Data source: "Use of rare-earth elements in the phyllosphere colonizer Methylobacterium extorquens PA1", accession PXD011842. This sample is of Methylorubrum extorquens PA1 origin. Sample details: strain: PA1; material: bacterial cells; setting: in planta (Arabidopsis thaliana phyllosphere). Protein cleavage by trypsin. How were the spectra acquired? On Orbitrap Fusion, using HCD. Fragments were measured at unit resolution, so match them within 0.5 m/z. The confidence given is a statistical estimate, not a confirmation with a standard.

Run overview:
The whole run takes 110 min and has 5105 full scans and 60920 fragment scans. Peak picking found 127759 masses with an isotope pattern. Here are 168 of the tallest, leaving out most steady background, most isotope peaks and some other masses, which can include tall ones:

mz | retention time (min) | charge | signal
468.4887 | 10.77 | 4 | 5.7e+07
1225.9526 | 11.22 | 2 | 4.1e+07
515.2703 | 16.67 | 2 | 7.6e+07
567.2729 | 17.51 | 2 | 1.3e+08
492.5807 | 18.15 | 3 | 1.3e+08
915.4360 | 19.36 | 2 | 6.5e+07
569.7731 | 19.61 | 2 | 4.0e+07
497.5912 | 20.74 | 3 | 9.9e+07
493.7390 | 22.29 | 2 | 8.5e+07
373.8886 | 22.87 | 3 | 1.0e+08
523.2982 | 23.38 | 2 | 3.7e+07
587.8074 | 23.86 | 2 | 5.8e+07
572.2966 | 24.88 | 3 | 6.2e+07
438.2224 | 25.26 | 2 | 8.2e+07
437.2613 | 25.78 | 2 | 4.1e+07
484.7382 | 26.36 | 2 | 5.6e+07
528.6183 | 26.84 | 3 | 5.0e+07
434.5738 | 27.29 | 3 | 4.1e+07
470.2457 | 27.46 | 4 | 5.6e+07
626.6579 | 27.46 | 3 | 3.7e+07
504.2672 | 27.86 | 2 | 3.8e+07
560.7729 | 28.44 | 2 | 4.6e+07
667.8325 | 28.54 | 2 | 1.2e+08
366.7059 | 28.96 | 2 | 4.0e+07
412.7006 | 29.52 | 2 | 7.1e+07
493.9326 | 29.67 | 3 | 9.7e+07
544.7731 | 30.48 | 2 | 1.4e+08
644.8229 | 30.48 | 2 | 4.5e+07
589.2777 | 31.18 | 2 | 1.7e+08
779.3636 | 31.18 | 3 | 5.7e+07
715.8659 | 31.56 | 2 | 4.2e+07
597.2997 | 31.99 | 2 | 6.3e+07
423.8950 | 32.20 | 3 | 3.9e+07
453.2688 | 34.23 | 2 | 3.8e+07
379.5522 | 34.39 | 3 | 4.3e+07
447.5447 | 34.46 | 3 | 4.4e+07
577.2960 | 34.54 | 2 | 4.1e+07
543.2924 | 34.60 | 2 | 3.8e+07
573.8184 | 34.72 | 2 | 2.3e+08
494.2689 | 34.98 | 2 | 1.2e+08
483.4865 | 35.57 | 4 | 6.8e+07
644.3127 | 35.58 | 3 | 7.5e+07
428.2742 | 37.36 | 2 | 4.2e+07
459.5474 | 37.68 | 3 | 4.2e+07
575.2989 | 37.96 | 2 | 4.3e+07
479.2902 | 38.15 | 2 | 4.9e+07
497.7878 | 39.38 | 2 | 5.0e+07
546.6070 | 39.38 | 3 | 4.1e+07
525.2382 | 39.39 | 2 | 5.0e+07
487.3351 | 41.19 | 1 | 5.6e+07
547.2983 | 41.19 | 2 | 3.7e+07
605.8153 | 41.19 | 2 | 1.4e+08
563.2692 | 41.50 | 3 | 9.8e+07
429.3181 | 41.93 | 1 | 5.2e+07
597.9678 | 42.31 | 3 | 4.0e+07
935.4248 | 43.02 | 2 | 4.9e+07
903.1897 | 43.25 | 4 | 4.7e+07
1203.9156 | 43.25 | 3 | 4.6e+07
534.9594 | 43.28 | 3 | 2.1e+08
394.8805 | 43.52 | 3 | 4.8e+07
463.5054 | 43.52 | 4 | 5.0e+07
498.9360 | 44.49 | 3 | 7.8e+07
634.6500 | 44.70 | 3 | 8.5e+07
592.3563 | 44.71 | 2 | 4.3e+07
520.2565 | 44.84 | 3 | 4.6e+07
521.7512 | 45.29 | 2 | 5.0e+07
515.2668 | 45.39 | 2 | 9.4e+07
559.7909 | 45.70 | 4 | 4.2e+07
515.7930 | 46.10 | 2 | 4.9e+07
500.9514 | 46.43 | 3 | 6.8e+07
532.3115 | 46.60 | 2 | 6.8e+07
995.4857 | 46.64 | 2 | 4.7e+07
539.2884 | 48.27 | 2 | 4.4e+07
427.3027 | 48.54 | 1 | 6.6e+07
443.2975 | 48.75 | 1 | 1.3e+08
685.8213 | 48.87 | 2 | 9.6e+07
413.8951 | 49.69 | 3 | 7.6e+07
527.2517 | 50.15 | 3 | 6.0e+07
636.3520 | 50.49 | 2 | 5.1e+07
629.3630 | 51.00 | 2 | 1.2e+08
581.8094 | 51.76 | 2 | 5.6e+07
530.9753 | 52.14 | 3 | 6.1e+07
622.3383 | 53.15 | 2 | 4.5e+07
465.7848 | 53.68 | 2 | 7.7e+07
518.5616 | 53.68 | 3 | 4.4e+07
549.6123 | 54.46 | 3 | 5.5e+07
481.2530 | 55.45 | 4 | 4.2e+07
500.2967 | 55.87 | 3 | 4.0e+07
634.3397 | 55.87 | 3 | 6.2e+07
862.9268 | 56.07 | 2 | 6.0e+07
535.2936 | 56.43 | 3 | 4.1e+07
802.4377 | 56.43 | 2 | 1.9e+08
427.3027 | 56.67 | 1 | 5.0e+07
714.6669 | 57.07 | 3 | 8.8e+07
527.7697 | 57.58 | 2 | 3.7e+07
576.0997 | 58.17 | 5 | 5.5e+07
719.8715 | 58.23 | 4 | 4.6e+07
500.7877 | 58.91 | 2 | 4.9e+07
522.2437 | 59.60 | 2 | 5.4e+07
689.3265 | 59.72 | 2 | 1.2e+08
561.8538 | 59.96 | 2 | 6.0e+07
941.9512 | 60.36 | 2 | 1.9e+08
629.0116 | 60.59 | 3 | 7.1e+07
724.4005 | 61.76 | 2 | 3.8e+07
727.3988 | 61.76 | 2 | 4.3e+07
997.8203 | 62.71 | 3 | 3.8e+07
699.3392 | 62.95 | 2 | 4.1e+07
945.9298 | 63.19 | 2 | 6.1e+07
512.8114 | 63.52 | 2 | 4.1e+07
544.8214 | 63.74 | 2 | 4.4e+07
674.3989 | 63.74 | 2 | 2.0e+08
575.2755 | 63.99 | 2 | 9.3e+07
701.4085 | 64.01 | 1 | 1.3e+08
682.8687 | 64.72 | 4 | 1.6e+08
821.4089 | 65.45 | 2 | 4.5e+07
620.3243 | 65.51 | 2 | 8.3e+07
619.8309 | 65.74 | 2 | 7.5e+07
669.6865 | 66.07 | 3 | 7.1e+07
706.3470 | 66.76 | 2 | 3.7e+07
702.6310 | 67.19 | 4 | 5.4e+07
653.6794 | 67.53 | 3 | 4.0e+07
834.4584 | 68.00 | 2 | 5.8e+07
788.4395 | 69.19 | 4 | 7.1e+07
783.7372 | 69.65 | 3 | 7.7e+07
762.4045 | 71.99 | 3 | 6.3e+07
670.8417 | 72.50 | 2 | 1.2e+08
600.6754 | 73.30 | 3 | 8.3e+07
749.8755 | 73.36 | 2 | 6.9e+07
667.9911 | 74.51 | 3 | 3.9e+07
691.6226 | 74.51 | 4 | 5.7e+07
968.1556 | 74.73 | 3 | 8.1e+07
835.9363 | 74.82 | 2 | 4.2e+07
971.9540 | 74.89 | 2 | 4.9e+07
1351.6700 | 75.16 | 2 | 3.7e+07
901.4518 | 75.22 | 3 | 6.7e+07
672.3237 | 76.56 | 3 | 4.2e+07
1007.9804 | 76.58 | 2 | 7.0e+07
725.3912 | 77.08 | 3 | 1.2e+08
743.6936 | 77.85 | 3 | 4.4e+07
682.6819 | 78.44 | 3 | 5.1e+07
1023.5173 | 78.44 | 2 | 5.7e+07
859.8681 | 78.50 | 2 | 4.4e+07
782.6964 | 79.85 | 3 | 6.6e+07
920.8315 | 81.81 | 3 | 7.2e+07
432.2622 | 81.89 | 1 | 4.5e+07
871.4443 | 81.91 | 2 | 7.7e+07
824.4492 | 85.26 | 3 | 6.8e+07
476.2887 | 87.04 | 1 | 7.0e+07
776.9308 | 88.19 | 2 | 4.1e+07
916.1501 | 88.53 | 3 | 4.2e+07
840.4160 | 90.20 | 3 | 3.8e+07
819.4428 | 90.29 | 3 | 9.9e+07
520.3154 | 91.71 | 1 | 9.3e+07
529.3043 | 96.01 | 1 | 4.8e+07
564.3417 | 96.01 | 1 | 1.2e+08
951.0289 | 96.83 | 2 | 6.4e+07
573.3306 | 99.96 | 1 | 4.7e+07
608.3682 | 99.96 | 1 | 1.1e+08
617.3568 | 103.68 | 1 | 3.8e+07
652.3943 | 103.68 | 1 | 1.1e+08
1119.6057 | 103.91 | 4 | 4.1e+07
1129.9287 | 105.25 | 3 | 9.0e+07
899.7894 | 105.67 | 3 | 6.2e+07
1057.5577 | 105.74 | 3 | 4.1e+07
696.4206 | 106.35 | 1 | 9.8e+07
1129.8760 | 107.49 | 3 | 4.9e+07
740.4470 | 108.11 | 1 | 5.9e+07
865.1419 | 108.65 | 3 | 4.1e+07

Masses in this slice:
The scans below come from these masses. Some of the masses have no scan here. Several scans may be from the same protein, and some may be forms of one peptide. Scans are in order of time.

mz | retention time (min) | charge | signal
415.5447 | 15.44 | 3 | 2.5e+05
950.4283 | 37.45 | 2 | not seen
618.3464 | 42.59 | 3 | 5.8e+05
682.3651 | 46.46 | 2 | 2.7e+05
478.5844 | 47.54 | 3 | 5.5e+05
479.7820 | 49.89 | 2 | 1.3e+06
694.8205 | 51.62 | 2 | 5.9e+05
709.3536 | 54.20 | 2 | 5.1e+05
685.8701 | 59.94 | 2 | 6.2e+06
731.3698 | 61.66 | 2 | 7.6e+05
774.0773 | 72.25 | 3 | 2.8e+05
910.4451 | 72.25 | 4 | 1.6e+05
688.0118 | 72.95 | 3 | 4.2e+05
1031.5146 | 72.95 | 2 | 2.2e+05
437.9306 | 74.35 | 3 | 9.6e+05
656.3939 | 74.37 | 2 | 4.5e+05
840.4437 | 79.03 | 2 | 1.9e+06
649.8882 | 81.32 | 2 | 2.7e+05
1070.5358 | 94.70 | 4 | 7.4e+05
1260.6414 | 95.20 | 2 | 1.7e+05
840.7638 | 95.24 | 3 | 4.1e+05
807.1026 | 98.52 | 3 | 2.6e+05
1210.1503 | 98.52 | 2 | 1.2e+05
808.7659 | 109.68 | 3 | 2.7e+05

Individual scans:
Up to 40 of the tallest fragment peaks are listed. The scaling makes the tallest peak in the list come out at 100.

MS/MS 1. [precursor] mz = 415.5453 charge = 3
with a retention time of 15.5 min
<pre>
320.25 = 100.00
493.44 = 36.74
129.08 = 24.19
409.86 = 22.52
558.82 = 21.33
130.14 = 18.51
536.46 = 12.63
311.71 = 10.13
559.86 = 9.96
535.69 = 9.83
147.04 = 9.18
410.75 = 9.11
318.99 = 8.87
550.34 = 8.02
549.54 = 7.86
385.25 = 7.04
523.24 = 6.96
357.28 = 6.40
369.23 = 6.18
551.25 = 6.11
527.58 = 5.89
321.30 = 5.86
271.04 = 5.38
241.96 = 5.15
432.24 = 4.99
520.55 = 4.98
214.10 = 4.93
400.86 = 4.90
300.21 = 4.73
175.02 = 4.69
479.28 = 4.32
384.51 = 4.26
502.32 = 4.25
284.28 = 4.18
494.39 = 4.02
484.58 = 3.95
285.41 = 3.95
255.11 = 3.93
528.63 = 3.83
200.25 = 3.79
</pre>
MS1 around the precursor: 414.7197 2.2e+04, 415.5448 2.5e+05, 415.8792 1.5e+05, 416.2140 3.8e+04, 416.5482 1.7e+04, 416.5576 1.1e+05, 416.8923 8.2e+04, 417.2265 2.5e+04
Candidate: QAAEAVAEAAGTR, probability 40% or none of these, probability 60%
Source protein: VWA domain-containing protein (KEC54_04325, A0AAX3WK92, Methylorubrum extorquens), if the peptide is right
Fragment matches: 175.02 y1+ | 523.24 y11++ | 558.82 y12++ | 200.25 b2+ | 271.04 b3+ | 535.69 b12++ | 409.86 parent-H2O+++

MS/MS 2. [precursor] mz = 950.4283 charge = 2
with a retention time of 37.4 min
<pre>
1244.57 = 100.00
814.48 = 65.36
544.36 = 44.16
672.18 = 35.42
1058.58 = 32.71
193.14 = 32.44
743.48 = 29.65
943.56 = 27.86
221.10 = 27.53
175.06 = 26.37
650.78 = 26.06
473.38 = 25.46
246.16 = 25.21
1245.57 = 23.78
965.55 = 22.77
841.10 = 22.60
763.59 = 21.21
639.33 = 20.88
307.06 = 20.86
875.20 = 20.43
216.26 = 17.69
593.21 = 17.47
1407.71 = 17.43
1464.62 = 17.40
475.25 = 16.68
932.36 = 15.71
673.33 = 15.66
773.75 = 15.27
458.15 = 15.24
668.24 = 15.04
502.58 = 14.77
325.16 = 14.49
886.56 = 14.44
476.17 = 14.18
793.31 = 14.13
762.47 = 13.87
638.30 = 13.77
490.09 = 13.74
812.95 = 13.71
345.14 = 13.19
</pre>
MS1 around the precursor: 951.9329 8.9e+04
Candidate: GYSQGYGEDEAAQAQVAR, probability 99%
Source protein: L,D-transpeptidase (KEC54_14460, A0AAX3W9D0, Methylorubrum extorquens)
Fragment matches: 175.06 y1+ | 246.16 y2+ | 345.14 y3+ | 473.38 y4+ | 544.36 y5+ | 743.48 y7+ | 814.48 y8+ | 943.56 y9+ | 1058.58 y10+ | 1244.57 y12+ | 1407.71 y13+ | 1464.62 y14+ | 221.10 b2+ | 475.25 b5-H2O+ | 638.30 b6-H2O+ | 639.33 b6-NH3+ | 193.14 a2+ | 1245.57 y12+ iso1

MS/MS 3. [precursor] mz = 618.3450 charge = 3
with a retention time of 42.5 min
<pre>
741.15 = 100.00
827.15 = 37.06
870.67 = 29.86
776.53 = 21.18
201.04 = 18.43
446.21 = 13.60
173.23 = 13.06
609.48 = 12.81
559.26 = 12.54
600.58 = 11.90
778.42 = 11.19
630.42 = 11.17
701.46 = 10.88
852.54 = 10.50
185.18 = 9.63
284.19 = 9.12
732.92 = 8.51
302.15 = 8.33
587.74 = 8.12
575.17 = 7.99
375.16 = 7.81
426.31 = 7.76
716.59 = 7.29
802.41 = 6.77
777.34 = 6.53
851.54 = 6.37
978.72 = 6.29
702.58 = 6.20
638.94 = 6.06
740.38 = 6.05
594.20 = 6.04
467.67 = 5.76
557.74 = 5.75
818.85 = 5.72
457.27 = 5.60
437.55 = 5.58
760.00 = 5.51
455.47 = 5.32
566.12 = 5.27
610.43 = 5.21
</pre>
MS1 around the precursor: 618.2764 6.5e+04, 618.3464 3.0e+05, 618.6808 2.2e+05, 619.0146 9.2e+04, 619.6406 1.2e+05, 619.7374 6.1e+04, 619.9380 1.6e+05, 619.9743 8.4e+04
Candidate: ISTAPTRGPAVTAAIAAER, probability 99%
Source protein: Glycolate oxidase subunit GlcE (glcE, A0AAX3WJ12, Methylorubrum extorquens)
Fragment matches: 375.16 y3+ | 446.21 y4+ | 559.26 y5+ | 630.42 y6+ | 701.46 y7+ | 802.41 y8+ | 741.15 y15++ | 776.53 y16++ | 827.15 y17++ | 870.67 y18++ | 201.04 b2+ | 302.15 b3+ | 284.19 b3-H2O+ | 638.94 b14-H2O++ | 702.58 y7+ iso1

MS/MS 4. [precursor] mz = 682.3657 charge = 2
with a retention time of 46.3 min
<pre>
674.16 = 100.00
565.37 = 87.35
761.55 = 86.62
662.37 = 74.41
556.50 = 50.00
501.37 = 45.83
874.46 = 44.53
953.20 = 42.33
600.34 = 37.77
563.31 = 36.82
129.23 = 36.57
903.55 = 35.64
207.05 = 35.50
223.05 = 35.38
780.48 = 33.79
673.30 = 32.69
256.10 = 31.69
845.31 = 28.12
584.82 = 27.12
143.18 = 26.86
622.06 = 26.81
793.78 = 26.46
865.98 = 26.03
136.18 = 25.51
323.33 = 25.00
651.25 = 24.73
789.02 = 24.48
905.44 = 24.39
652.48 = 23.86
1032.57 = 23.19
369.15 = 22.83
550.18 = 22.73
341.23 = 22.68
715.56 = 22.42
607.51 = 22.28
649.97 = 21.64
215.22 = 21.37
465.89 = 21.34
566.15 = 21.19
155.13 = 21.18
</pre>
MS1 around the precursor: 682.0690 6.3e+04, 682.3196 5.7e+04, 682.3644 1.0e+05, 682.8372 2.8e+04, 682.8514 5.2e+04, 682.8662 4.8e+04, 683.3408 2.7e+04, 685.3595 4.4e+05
Candidate: YAPGTIVVSTAER, probability 99%
Source protein: L,D-transpeptidase (KEC54_14460, A0AAX3W9D0, Methylorubrum extorquens)
Fragment matches: 563.31 y5+ | 662.37 y6+ | 761.55 y7+ | 874.46 y8+ | 1032.57 y10+ | 565.37 y11++ | 207.05 a2+ | 673.30 parent-H2O++

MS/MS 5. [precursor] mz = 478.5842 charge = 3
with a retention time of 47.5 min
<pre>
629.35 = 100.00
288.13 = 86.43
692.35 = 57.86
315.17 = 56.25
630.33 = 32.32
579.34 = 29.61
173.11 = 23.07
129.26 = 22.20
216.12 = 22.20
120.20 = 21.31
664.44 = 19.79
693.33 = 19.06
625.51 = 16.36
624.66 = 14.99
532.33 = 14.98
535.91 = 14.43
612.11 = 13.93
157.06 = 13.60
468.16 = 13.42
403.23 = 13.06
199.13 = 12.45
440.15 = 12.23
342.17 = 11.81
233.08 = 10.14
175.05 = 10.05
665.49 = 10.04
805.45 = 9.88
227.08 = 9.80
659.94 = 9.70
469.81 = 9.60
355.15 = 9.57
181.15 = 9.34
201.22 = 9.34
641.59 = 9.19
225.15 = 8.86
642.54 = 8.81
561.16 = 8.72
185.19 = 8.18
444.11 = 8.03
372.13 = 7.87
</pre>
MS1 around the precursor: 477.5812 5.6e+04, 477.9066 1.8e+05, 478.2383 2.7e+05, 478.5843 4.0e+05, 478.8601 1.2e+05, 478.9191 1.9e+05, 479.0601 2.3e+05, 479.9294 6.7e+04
Candidate: SHPEAGLLPEDLR, probability 99%
Source protein: Glutathione S-transferase N-terminal domain-containing protein (KEC54_27835, A0AAX3WF85, Methylorubrum extorquens)
Fragment matches: 175.05 y1+ | 288.13 y2+ | 403.23 y3+ | 532.33 y4+ | 629.35 y5+ | 315.17 y5++ | 372.13 y6++ | 225.15 b2+ | 579.34 b6+ | 692.35 b7+ | 805.45 b8+ | 693.33 b7+ iso1

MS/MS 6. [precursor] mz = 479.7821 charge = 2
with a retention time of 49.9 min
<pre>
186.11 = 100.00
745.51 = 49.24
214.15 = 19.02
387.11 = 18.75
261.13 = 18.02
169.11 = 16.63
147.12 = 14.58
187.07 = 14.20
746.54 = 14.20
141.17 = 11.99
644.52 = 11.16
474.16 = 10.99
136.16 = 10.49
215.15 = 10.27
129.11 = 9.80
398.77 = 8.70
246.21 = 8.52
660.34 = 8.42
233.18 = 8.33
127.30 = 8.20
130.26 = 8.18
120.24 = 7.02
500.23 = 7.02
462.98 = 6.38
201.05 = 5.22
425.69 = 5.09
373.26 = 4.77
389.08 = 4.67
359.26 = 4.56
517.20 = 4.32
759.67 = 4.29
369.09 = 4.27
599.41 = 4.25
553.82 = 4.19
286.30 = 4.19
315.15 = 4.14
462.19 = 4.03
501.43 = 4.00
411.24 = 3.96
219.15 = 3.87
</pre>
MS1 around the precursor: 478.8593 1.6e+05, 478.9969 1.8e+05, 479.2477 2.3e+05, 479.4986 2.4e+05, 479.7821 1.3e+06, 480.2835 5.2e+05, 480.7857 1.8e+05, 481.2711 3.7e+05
Candidate: NVTGLDLVK, probability 99%
Source protein: Glycolate oxidase subunit GlcE (glcE, A0AAX3WJ12, Methylorubrum extorquens)
Fragment matches: 147.12 y1+ | 246.21 y2+ | 359.26 y3+ | 644.52 y6+ | 745.51 y7+ | 373.26 y7++ | 214.15 b2+ | 315.15 b3+ | 129.11 y1-H2O+ | 186.11 a2+ | 746.54 y7+ iso1

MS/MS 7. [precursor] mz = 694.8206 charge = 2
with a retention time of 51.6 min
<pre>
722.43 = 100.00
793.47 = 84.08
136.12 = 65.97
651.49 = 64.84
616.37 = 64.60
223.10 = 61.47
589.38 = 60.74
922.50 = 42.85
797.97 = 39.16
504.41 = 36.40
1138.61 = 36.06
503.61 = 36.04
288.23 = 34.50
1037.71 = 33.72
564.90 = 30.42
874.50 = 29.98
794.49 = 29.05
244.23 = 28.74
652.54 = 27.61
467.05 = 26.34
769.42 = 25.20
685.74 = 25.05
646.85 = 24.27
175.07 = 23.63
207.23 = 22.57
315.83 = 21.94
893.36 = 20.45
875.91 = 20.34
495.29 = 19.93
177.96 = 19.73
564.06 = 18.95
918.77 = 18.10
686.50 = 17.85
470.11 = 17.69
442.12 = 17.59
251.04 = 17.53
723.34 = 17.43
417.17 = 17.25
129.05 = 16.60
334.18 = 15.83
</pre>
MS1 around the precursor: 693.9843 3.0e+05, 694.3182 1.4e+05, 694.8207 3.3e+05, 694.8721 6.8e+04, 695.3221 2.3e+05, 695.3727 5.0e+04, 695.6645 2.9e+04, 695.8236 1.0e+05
Candidate: YSTDEAAFSEIR, probability 99%
Source protein: Glutathione S-transferase N-terminal domain-containing protein (KEC54_27835, A0AAX3WF85, Methylorubrum extorquens)
Fragment matches: 175.07 y1+ | 288.23 y2+ | 417.17 y3+ | 504.41 y4+ | 651.49 y5+ | 722.43 y6+ | 793.47 y7+ | 922.50 y8+ | 1037.71 y9+ | 1138.61 y10+ | 251.04 b2+ | 467.05 b4+ | 334.18 b3-H2O+ | 223.10 a2+ | 685.74 parent-H2O++ | 652.54 y5+ iso1 | 723.34 y6+ iso1 | 794.49 y7+ iso1

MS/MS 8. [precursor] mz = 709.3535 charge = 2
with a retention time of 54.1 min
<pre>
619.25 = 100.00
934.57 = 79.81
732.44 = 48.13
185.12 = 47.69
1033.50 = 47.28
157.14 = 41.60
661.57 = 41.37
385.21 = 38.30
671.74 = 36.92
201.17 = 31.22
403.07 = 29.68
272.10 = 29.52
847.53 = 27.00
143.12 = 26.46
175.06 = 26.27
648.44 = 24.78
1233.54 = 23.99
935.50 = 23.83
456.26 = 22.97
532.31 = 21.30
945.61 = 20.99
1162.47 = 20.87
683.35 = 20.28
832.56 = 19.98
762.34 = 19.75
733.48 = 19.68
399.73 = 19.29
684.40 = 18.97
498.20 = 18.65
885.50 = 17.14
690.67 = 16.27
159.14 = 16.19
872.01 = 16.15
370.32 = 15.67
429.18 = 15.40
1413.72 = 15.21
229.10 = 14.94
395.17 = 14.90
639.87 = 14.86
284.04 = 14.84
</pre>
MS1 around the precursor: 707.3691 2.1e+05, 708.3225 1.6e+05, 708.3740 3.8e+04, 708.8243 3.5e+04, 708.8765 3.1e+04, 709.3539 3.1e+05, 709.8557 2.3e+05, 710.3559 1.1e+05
Candidate: LAAEVSDLSEPMR, probability 99%
Source protein: TetR/AcrR family transcriptional regulator (KEC54_25185, A0AAX3WMK7, Methylorubrum extorquens)
Fragment matches: 175.06 y1+ | 403.07 y3+ | 532.31 y4+ | 619.25 y5+ | 732.44 y6+ | 847.53 y7+ | 934.57 y8+ | 1033.50 y9+ | 1162.47 y10+ | 1233.54 y11+ | 185.12 b2+ | 385.21 b4+ | 157.14 a2+ | 456.26 a5+ | 733.48 y6+ iso1 | 935.50 y8+ iso1

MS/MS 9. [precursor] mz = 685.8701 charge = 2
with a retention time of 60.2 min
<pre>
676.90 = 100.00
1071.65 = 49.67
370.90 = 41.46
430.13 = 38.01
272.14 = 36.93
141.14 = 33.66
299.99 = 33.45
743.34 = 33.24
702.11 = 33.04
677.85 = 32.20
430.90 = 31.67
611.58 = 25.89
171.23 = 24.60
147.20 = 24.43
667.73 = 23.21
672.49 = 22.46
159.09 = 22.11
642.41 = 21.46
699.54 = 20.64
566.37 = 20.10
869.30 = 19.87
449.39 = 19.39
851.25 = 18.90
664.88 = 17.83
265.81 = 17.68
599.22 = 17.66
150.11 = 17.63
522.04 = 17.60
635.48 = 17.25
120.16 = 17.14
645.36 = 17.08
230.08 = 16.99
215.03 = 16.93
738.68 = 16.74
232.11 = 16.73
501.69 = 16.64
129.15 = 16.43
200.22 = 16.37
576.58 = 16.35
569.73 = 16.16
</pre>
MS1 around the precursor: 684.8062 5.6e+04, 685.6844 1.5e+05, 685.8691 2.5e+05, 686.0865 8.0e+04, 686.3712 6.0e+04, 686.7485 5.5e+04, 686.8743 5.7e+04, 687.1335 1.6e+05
Candidate: IWAGTVAIEPDAK, probability 99%
Source protein: Putative mannose-6-phosphate isomerase (TK0001_4962, A0A2N9AW56, Methylorubrum extorquens)
Fragment matches: 147.20 y1+ | 430.13 y4+ | 672.49 y6+ | 743.34 y7+ | 1071.65 y11+ | 299.99 b2+ | 699.54 b7+ | 129.15 y1-H2O+ | 200.22 y2-H2O+ | 272.14 a2+ | 676.90 parent-H2O++ | 159.09 immonium W

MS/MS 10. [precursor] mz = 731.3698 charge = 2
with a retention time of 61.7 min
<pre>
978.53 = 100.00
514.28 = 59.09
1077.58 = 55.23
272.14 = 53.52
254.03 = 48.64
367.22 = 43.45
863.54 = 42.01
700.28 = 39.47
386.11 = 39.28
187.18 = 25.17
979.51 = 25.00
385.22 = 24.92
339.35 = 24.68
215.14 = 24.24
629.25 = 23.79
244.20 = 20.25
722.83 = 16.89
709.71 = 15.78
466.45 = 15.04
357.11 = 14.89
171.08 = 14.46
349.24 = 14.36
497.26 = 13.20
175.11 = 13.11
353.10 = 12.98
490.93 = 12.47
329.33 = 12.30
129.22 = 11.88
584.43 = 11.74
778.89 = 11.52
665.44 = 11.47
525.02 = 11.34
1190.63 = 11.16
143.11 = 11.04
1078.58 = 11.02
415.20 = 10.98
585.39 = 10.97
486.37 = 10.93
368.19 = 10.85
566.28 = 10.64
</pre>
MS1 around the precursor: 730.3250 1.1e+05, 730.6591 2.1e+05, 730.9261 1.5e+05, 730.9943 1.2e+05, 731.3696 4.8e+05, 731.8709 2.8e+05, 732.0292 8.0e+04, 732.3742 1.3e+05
Candidate: GLTLVDYADQGPGR, probability 99%
Source protein: Adenylosuccinate synthase (BK022_06355, A0A1S1PBH2, Methylorubrum extorquens)
Fragment matches: 175.11 y1+ | 329.33 y3+ | 386.11 y4+ | 514.28 y5+ | 629.25 y6+ | 700.28 y7+ | 863.54 y8+ | 978.53 y9+ | 1077.58 y10+ | 1190.63 y11+ | 171.08 b2+ | 272.14 b3+ | 385.22 b4+ | 215.14 y2-NH3+ | 497.26 y5-NH3+ | 254.03 b3-H2O+ | 367.22 b4-H2O+ | 143.11 a2+ | 244.20 a3+ | 979.51 y9+ iso1 | 1078.58 y10+ iso1

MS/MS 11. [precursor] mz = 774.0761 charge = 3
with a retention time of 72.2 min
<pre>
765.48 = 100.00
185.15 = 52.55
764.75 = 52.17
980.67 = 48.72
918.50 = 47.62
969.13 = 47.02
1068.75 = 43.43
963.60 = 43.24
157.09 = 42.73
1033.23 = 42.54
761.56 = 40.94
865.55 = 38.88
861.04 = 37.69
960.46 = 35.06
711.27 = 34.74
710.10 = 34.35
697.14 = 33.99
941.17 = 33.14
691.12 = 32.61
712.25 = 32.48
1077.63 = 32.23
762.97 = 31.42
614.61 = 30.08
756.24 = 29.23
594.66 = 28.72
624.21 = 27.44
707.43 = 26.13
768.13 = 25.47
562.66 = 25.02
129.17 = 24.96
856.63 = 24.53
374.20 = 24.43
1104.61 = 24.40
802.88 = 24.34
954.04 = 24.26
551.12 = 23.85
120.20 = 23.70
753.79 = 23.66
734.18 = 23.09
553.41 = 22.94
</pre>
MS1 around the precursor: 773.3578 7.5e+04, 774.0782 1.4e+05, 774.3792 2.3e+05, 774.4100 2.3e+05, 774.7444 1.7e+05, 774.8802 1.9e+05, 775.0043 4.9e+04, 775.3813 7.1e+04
Candidate: LAAQTDTRQEILDSAYGLVGAK, probability 90%
Source protein: TetR/AcrR family transcriptional regulator (KEC54_25185, A0AAX3WMK7, Methylorubrum extorquens)
Fragment matches: 374.20 y4+ | 707.43 y7+ | 865.55 y9+ | 980.67 y10+ | 861.04 y16++ | 918.50 y17++ | 969.13 y18++ | 1033.23 y19++ | 1068.75 y20++ | 185.15 b2+ | 614.61 b11++ | 157.09 a2+ | 768.13 parent-H2O+++

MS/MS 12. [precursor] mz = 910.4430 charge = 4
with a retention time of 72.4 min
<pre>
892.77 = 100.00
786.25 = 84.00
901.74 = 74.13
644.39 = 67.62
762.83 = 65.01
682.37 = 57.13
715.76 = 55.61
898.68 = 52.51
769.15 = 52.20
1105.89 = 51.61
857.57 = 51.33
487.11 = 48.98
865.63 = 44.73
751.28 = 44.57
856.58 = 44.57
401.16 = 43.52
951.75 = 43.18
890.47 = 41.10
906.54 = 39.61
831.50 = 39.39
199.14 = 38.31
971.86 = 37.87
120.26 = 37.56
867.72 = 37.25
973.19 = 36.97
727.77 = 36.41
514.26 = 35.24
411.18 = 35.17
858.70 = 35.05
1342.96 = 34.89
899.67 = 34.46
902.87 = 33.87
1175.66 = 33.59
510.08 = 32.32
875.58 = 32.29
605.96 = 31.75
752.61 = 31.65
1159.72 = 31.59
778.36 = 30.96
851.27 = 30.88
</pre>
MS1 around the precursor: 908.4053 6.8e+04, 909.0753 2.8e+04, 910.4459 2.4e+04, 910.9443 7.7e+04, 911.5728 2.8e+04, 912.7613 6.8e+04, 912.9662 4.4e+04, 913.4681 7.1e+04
Candidate: GQM[+15.9949]LPFEPMDHRPLLGSTGEPTFGAVAAANNSGPR, probability 35% or GQMLPFEPM[+15.9949]DHRPLLGSTGEPTFGAVAAANNSGPR, probability 25% or none of these, probability 40%
The peaks do not settle the modification site.
Source protein: Glycolate oxidase subunit GlcE (glcE, A0AAX3WJ12, Methylorubrum extorquens), if the peptide is right
Fragment matches for the leading candidate: 644.39 y6+ | 786.25 y8+ | 857.57 y9+ | 1105.89 b20++ | 120.26 immonium F | 858.70 y9+ iso1

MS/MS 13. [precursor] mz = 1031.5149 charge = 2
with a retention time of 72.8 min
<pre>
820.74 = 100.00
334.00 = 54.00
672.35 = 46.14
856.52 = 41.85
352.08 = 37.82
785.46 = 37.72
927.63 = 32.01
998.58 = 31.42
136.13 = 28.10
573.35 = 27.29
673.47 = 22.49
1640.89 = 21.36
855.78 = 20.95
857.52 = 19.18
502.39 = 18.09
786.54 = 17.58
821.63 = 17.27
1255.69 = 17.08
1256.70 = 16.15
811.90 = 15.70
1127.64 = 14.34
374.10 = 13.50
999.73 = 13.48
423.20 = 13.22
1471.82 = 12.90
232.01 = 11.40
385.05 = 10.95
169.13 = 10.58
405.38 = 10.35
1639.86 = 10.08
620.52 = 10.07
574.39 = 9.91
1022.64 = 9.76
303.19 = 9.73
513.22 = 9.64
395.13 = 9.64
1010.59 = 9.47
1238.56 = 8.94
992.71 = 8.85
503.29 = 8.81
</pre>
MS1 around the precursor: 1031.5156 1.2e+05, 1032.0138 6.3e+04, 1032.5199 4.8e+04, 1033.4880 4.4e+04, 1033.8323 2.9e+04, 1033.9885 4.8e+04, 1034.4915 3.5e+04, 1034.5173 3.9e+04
Candidate: TSYAPASEQEAAAIVAQAAGR, probability 99%
Source protein: Glycolate oxidase subunit GlcE (glcE, A0AAX3WJ12, Methylorubrum extorquens)
Fragment matches: 232.01 y2+ | 303.19 y3+ | 374.10 y4+ | 573.35 y6+ | 672.35 y7+ | 785.46 y8+ | 856.52 y9+ | 927.63 y10+ | 998.58 y11+ | 1127.64 y12+ | 1255.69 y13+ | 1471.82 y15+ | 1639.86 y17+ | 820.74 y17++ | 352.08 b3+ | 423.20 b4+ | 1238.56 y13-NH3+ | 395.13 a4+ | 502.39 y5+ or b5-H2O+ | 1022.64 parent-H2O++ | 136.13 immonium Y | 574.39 y6+ iso1 | 673.47 y7+ iso1 | 786.54 y8+ iso1 | 857.52 y9+ iso1 | 999.73 y11+ iso1 | 1256.70 y13+ iso1

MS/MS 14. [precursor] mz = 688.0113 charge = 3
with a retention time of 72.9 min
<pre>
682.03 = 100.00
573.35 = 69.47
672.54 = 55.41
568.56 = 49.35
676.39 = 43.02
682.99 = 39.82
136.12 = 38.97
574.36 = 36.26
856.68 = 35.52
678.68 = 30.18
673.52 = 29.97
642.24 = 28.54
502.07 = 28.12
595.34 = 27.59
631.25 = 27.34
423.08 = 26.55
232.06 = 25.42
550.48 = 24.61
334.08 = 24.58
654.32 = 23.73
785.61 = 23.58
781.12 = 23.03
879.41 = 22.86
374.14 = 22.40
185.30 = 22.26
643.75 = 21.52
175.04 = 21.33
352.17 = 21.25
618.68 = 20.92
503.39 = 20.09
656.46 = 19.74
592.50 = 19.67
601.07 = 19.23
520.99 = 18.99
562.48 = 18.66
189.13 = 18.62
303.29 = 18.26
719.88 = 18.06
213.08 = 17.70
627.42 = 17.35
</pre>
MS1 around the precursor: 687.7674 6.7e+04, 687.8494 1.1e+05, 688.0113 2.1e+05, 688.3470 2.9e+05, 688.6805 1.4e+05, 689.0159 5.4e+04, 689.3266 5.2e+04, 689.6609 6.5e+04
Same neutral mass as scan 13, at another charge and at about the same time. The peaks in common include scan 13's b4+, y2+, y3+, y4+, y6+, y7+, y8+ and y9+.
Candidate: TSYAPASEQEAAAIVAQAAGR, probability 99%
Source protein: Glycolate oxidase subunit GlcE (glcE, A0AAX3WJ12, Methylorubrum extorquens)
Fragment matches: 175.04 y1+ | 232.06 y2+ | 303.29 y3+ | 374.14 y4+ | 573.35 y6+ | 672.54 y7+ | 785.61 y8+ | 856.68 y9+ | 189.13 b2+ | 352.17 b3+ | 423.08 b4+ | 568.56 b11++ | 781.12 b16++ | 654.32 y7-H2O+ | 334.08 b3-H2O+ | 502.07 y5+ or b5-H2O+ | 682.03 parent-H2O+++ | 136.12 immonium Y | 673.52 y7+ iso1

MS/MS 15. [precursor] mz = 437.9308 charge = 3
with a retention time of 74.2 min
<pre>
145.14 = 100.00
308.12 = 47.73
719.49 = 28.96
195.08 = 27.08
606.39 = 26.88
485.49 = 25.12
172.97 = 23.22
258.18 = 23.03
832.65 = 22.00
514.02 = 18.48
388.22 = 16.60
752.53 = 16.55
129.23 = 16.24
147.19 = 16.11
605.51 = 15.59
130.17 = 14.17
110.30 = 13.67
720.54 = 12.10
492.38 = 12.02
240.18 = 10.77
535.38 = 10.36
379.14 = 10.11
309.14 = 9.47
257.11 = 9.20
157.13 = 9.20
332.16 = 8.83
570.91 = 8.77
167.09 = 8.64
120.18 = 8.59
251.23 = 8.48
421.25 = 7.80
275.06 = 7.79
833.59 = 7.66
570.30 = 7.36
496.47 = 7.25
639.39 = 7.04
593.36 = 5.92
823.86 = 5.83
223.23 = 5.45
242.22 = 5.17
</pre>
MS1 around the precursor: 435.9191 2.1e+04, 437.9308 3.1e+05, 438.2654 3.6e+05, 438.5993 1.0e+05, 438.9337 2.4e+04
Candidate: TAIGHILAFLQK, probability 99%
Source protein: DUF2267 domain-containing protein (BK022_05265, A0A1S1P777, Methylorubrum extorquens)
Fragment matches: 147.19 y1+ | 275.06 y2+ | 388.22 y3+ | 535.38 y4+ | 606.39 y5+ | 719.49 y6+ | 832.65 y7+ | 485.49 y8++ | 514.02 y9++ | 570.30 y10++ | 593.36 b6+ | 257.11 y2-H2O+ | 145.14 a2+ | 129.23 y1-H2O+ or y2-H2O++ | 258.18 a3+ or y2-NH3+ | 120.18 immonium F | 720.54 y6+ iso1 | 833.59 y7+ iso1

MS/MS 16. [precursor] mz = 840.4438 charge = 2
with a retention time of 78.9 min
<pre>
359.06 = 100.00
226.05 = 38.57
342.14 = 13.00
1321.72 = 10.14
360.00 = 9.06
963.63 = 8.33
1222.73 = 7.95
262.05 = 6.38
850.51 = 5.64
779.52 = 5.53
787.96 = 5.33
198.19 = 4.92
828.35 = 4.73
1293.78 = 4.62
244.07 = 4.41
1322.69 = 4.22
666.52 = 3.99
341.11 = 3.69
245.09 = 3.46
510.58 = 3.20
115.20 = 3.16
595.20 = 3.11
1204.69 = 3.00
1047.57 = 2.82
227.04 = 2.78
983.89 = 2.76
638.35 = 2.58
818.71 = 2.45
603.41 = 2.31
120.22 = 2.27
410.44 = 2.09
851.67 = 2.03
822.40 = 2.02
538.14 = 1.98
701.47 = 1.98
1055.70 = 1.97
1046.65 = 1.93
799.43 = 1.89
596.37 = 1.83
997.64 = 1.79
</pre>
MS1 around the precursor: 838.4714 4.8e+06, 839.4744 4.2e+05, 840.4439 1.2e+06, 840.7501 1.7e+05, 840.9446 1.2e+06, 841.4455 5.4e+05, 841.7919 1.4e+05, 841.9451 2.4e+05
Candidate: MGGVLHALALTTGVPQD, probability 99%
Source protein: BolA family transcriptional regulator (KEC54_00060, A0A1P8QLZ0, Methylorubrum extorquens)
Fragment matches: 262.05 y2+ | 359.06 y3+ | 595.20 b6+ | 666.52 b7+ | 779.52 b8+ | 850.51 b9+ | 963.63 b10+ | 1321.72 b14+ | 244.07 y2-H2O+ | 341.11 y3-H2O+ | 342.14 y3-NH3+ | 997.64 y10-NH3+ | 1046.65 b11-H2O+ | 638.35 a7+ | 1293.78 a14+ | 360.00 y3+ iso1 | 851.67 b9+ iso1 | 1322.69 b14+ iso1

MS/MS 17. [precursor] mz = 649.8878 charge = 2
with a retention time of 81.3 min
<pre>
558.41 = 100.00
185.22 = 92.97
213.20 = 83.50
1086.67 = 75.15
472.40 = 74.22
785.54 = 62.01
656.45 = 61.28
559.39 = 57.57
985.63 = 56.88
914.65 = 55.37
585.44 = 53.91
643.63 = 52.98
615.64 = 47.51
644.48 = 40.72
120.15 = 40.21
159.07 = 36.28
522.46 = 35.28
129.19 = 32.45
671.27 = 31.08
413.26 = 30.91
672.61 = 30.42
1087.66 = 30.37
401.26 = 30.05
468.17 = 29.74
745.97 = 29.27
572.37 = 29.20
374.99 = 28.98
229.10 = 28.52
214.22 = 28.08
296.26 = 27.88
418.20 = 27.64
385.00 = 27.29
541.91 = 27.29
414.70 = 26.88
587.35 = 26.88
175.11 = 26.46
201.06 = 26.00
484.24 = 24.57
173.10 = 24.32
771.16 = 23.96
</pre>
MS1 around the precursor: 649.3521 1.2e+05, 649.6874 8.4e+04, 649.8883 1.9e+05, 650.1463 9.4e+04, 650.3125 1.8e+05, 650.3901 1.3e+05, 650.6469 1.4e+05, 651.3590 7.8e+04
Candidate: VITAEEAIALIR, probability 99%
Source protein: Acyl CoA:acetate/3-ketoacid CoA transferase (KEC54_11815, A0A1P8QV87, Methylorubrum extorquens)
Fragment matches: 175.11 y1+ | 401.26 y3+ | 472.40 y4+ | 585.44 y5+ | 656.45 y6+ | 785.54 y7+ | 914.65 y8+ | 985.63 y9+ | 1086.67 y10+ | 213.20 b2+ | 296.26 b3-H2O+ | 185.22 a2+ | 1087.66 y10+ iso1

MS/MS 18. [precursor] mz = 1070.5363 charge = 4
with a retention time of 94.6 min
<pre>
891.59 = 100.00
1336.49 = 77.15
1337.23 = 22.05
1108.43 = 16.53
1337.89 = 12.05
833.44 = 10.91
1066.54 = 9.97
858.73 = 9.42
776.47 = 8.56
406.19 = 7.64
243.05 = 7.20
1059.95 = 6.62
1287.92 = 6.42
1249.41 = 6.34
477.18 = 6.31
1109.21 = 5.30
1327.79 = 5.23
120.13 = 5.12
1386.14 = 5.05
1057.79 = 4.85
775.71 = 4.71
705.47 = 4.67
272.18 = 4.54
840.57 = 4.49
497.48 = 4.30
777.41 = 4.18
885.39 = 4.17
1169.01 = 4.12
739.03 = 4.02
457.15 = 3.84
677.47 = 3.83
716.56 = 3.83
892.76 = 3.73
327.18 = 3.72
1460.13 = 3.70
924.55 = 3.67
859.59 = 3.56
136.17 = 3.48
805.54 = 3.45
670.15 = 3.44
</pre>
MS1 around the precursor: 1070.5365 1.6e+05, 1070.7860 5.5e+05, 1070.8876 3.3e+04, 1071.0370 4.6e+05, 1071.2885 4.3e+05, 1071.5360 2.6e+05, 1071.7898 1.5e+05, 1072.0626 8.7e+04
Candidate: LEYVAEAGPGDFIFVPPYVPHQEINASTDEPLHC[+57.0215]VLVR, probability 90%
Source protein: Putative mannose-6-phosphate isomerase (TK0001_4962, A0A2N9AW56, Methylorubrum extorquens)
Fragment matches: 497.48 y8++ | 670.15 y11++ | 1108.43 y19++ | 1287.92 y22++ | 858.73 y22+++ | 1336.49 y23++ | 891.59 y23+++ | 243.05 b2+ | 406.19 b3+ | 705.47 b6+ | 776.47 b7+ | 833.44 b8+ | 1249.41 b12+ | 120.13 immonium F | 136.17 immonium Y | 777.41 b7+ iso1

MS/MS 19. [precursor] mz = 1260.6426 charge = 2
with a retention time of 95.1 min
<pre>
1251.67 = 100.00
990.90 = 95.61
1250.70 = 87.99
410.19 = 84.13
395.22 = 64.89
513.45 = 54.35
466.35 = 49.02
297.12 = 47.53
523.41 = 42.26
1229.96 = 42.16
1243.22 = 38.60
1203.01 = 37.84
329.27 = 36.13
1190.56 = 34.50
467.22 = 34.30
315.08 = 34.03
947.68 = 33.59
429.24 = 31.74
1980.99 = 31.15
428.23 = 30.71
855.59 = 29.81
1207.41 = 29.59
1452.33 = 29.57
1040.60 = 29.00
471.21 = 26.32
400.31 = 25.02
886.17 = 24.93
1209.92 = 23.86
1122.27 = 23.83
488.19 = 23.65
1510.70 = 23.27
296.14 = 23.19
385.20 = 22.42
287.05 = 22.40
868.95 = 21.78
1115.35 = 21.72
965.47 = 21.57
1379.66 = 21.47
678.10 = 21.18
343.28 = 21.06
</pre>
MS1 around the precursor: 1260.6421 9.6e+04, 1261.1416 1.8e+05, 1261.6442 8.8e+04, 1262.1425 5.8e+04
Candidate: LISAGVPMNQMQPLGQELFAYGR, probability 90%
Source protein: DUF2267 domain-containing protein (BK022_05265, A0A1S1P777, Methylorubrum extorquens)
Fragment matches: 395.22 y3+ | 466.35 y4+ | 1040.60 y9+ | 1250.70 y11+ | 990.90 y17++ | 385.20 b4+ | 965.47 y8-H2O+ | 296.14 b3-H2O+ | 523.41 b6-H2O+ | 513.45 a6+ | 855.59 y7+ or a9+ | 1251.67 parent-H2O++

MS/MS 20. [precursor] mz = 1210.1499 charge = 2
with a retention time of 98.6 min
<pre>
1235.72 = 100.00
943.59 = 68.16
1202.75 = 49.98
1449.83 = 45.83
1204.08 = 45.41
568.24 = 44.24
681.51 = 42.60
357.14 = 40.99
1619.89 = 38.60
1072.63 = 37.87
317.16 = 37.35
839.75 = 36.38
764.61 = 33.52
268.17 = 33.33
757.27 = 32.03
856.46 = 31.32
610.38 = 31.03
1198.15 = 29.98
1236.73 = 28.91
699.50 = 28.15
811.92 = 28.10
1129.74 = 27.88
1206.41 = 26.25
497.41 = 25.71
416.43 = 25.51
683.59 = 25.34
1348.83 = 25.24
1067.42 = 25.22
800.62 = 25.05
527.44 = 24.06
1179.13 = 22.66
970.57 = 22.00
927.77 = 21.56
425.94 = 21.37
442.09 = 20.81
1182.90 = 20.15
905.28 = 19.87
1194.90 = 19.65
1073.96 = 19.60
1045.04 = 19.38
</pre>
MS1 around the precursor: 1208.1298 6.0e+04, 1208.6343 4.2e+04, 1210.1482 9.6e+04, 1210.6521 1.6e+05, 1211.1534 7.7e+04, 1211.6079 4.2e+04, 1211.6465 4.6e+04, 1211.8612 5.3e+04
Candidate: ATLAATGLTGITLYEPAEMVVAAR, probability 90%
Source protein: Glycolate oxidase subunit GlcE (glcE, A0AAX3WJ12, Methylorubrum extorquens)
Fragment matches: 317.16 y3+ | 416.43 y4+ | 943.59 y9+ | 1072.63 y10+ | 1235.72 y11+ | 1348.83 y12+ | 1449.83 y13+ | 1619.89 y15+ | 357.14 b4+ | 699.50 b8+ | 800.62 b9+ | 970.57 b11+ | 497.41 y5-H2O+ | 268.17 b3-H2O+ | 681.51 b8-H2O+ | 1236.73 y11+ iso1

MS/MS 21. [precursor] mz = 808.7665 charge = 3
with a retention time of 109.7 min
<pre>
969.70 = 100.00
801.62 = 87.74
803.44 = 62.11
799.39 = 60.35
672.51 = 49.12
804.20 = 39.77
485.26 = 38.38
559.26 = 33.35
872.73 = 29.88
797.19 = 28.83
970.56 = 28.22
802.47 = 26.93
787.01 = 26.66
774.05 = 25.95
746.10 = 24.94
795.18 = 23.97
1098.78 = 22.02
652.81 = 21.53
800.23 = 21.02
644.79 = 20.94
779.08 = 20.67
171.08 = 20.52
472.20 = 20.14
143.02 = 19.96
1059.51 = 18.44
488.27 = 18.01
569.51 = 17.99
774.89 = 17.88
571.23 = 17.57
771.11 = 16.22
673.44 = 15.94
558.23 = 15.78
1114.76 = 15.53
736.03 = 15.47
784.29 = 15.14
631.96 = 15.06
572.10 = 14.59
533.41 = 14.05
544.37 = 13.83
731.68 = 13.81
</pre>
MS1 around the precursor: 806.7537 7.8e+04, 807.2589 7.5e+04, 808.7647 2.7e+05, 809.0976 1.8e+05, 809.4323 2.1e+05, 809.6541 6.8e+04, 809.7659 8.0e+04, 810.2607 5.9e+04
Candidate: not identified

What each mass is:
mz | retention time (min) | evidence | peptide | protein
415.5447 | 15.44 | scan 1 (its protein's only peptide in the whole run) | QAAEAVAEAAGTR (only a guess) | VWA domain-containing protein (A0AAX3WK92), if the peptide is right (rests on one peptide)
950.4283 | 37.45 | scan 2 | GYSQGYGEDEAAQAQVAR | L,D-transpeptidase (A0AAX3W9D0)
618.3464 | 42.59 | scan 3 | ISTAPTRGPAVTAAIAAER | glcE
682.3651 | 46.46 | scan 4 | YAPGTIVVSTAER | L,D-transpeptidase (A0AAX3W9D0)
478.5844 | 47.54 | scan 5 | SHPEAGLLPEDLR | Glutathione S-transferase N-terminal domain-containing protein (A0AAX3WF85)
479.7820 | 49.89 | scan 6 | NVTGLDLVK | glcE
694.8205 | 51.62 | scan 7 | YSTDEAAFSEIR | Glutathione S-transferase N-terminal domain-containing protein (A0AAX3WF85)
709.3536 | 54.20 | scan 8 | LAAEVSDLSEPMR | TetR/AcrR family transcriptional regulator (A0AAX3WMK7)
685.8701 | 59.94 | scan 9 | IWAGTVAIEPDAK | Putative mannose-6-phosphate isomerase (A0A2N9AW56)
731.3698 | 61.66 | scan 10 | GLTLVDYADQGPGR | Adenylosuccinate synthase (A0A1S1PBH2)
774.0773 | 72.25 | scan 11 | LAAQTDTRQEILDSAYGLVGAK | TetR/AcrR family transcriptional regulator (A0AAX3WMK7)
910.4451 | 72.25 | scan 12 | GQM[+15.9949]LPFEPMDHRPLLGSTGEPTFGAVAAANNSGPR (only a guess) | glcE, if the peptide is right
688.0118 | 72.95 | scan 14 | TSYAPASEQEAAAIVAQAAGR | glcE
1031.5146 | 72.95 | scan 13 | TSYAPASEQEAAAIVAQAAGR | glcE
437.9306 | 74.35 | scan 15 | TAIGHILAFLQK | DUF2267 domain-containing protein (A0A1S1P777)
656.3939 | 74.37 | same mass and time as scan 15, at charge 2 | TAIGHILAFLQK | DUF2267 domain-containing protein (A0A1S1P777)
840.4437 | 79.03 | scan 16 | MGGVLHALALTTGVPQD | BolA family transcriptional regulator (A0A1P8QLZ0)
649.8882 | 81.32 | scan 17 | VITAEEAIALIR | Acyl CoA:acetate/3-ketoacid CoA transferase (A0A1P8QV87)
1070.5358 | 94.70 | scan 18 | LEYVAEAGPGDFIFVPPYVPHQEINASTDEPLHC[+57.0215]VLVR | Putative mannose-6-phosphate isomerase (A0A2N9AW56)
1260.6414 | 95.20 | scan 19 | LISAGVPMNQMQPLGQELFAYGR | DUF2267 domain-containing protein (A0A1S1P777)
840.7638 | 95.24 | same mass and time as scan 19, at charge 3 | LISAGVPMNQMQPLGQELFAYGR | DUF2267 domain-containing protein (A0A1S1P777)
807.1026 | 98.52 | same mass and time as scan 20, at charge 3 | ATLAATGLTGITLYEPAEMVVAAR | glcE
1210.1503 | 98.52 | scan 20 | ATLAATGLTGITLYEPAEMVVAAR | glcE
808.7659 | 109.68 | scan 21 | no label | -

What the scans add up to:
- Scans 2 and 4: 2 peptides of L,D-transpeptidase (KEC54_14460, A0AAX3W9D0, Methylorubrum extorquens). These scans cover residues 62-79 and 91-103 of its 223 residues.
- Scans 3, 6, 13, 14 and 20: 4 peptides of Glycolate oxidase subunit GlcE (glcE, A0AAX3WJ12, Methylorubrum extorquens). These scans cover residues 2-22, 45-68, 151-159 and 289-307 of its 396 residues. Scan 12 may belong here too.
- Scans 5 and 7: 2 peptides of Glutathione S-transferase N-terminal domain-containing protein (KEC54_27835, A0AAX3WF85, Methylorubrum extorquens). These scans cover residues 77-89 and 118-129 of its 214 residues.
- Scans 8 and 11: 2 peptides of TetR/AcrR family transcriptional regulator (KEC54_25185, A0AAX3WMK7, Methylorubrum extorquens). These scans cover residues 4-25 and 112-124 of its 200 residues.
- Scans 9 and 18: 2 peptides of Putative mannose-6-phosphate isomerase (TK0001_4962, A0A2N9AW56, Methylorubrum extorquens). These scans cover residues 81-93 and 121-158 of its 190 residues.
- Scans 15 and 19: 2 peptides of DUF2267 domain-containing protein (BK022_05265, A0A1S1P777, Methylorubrum extorquens). These scans cover residues 21-32 and 84-106 of its 128 residues.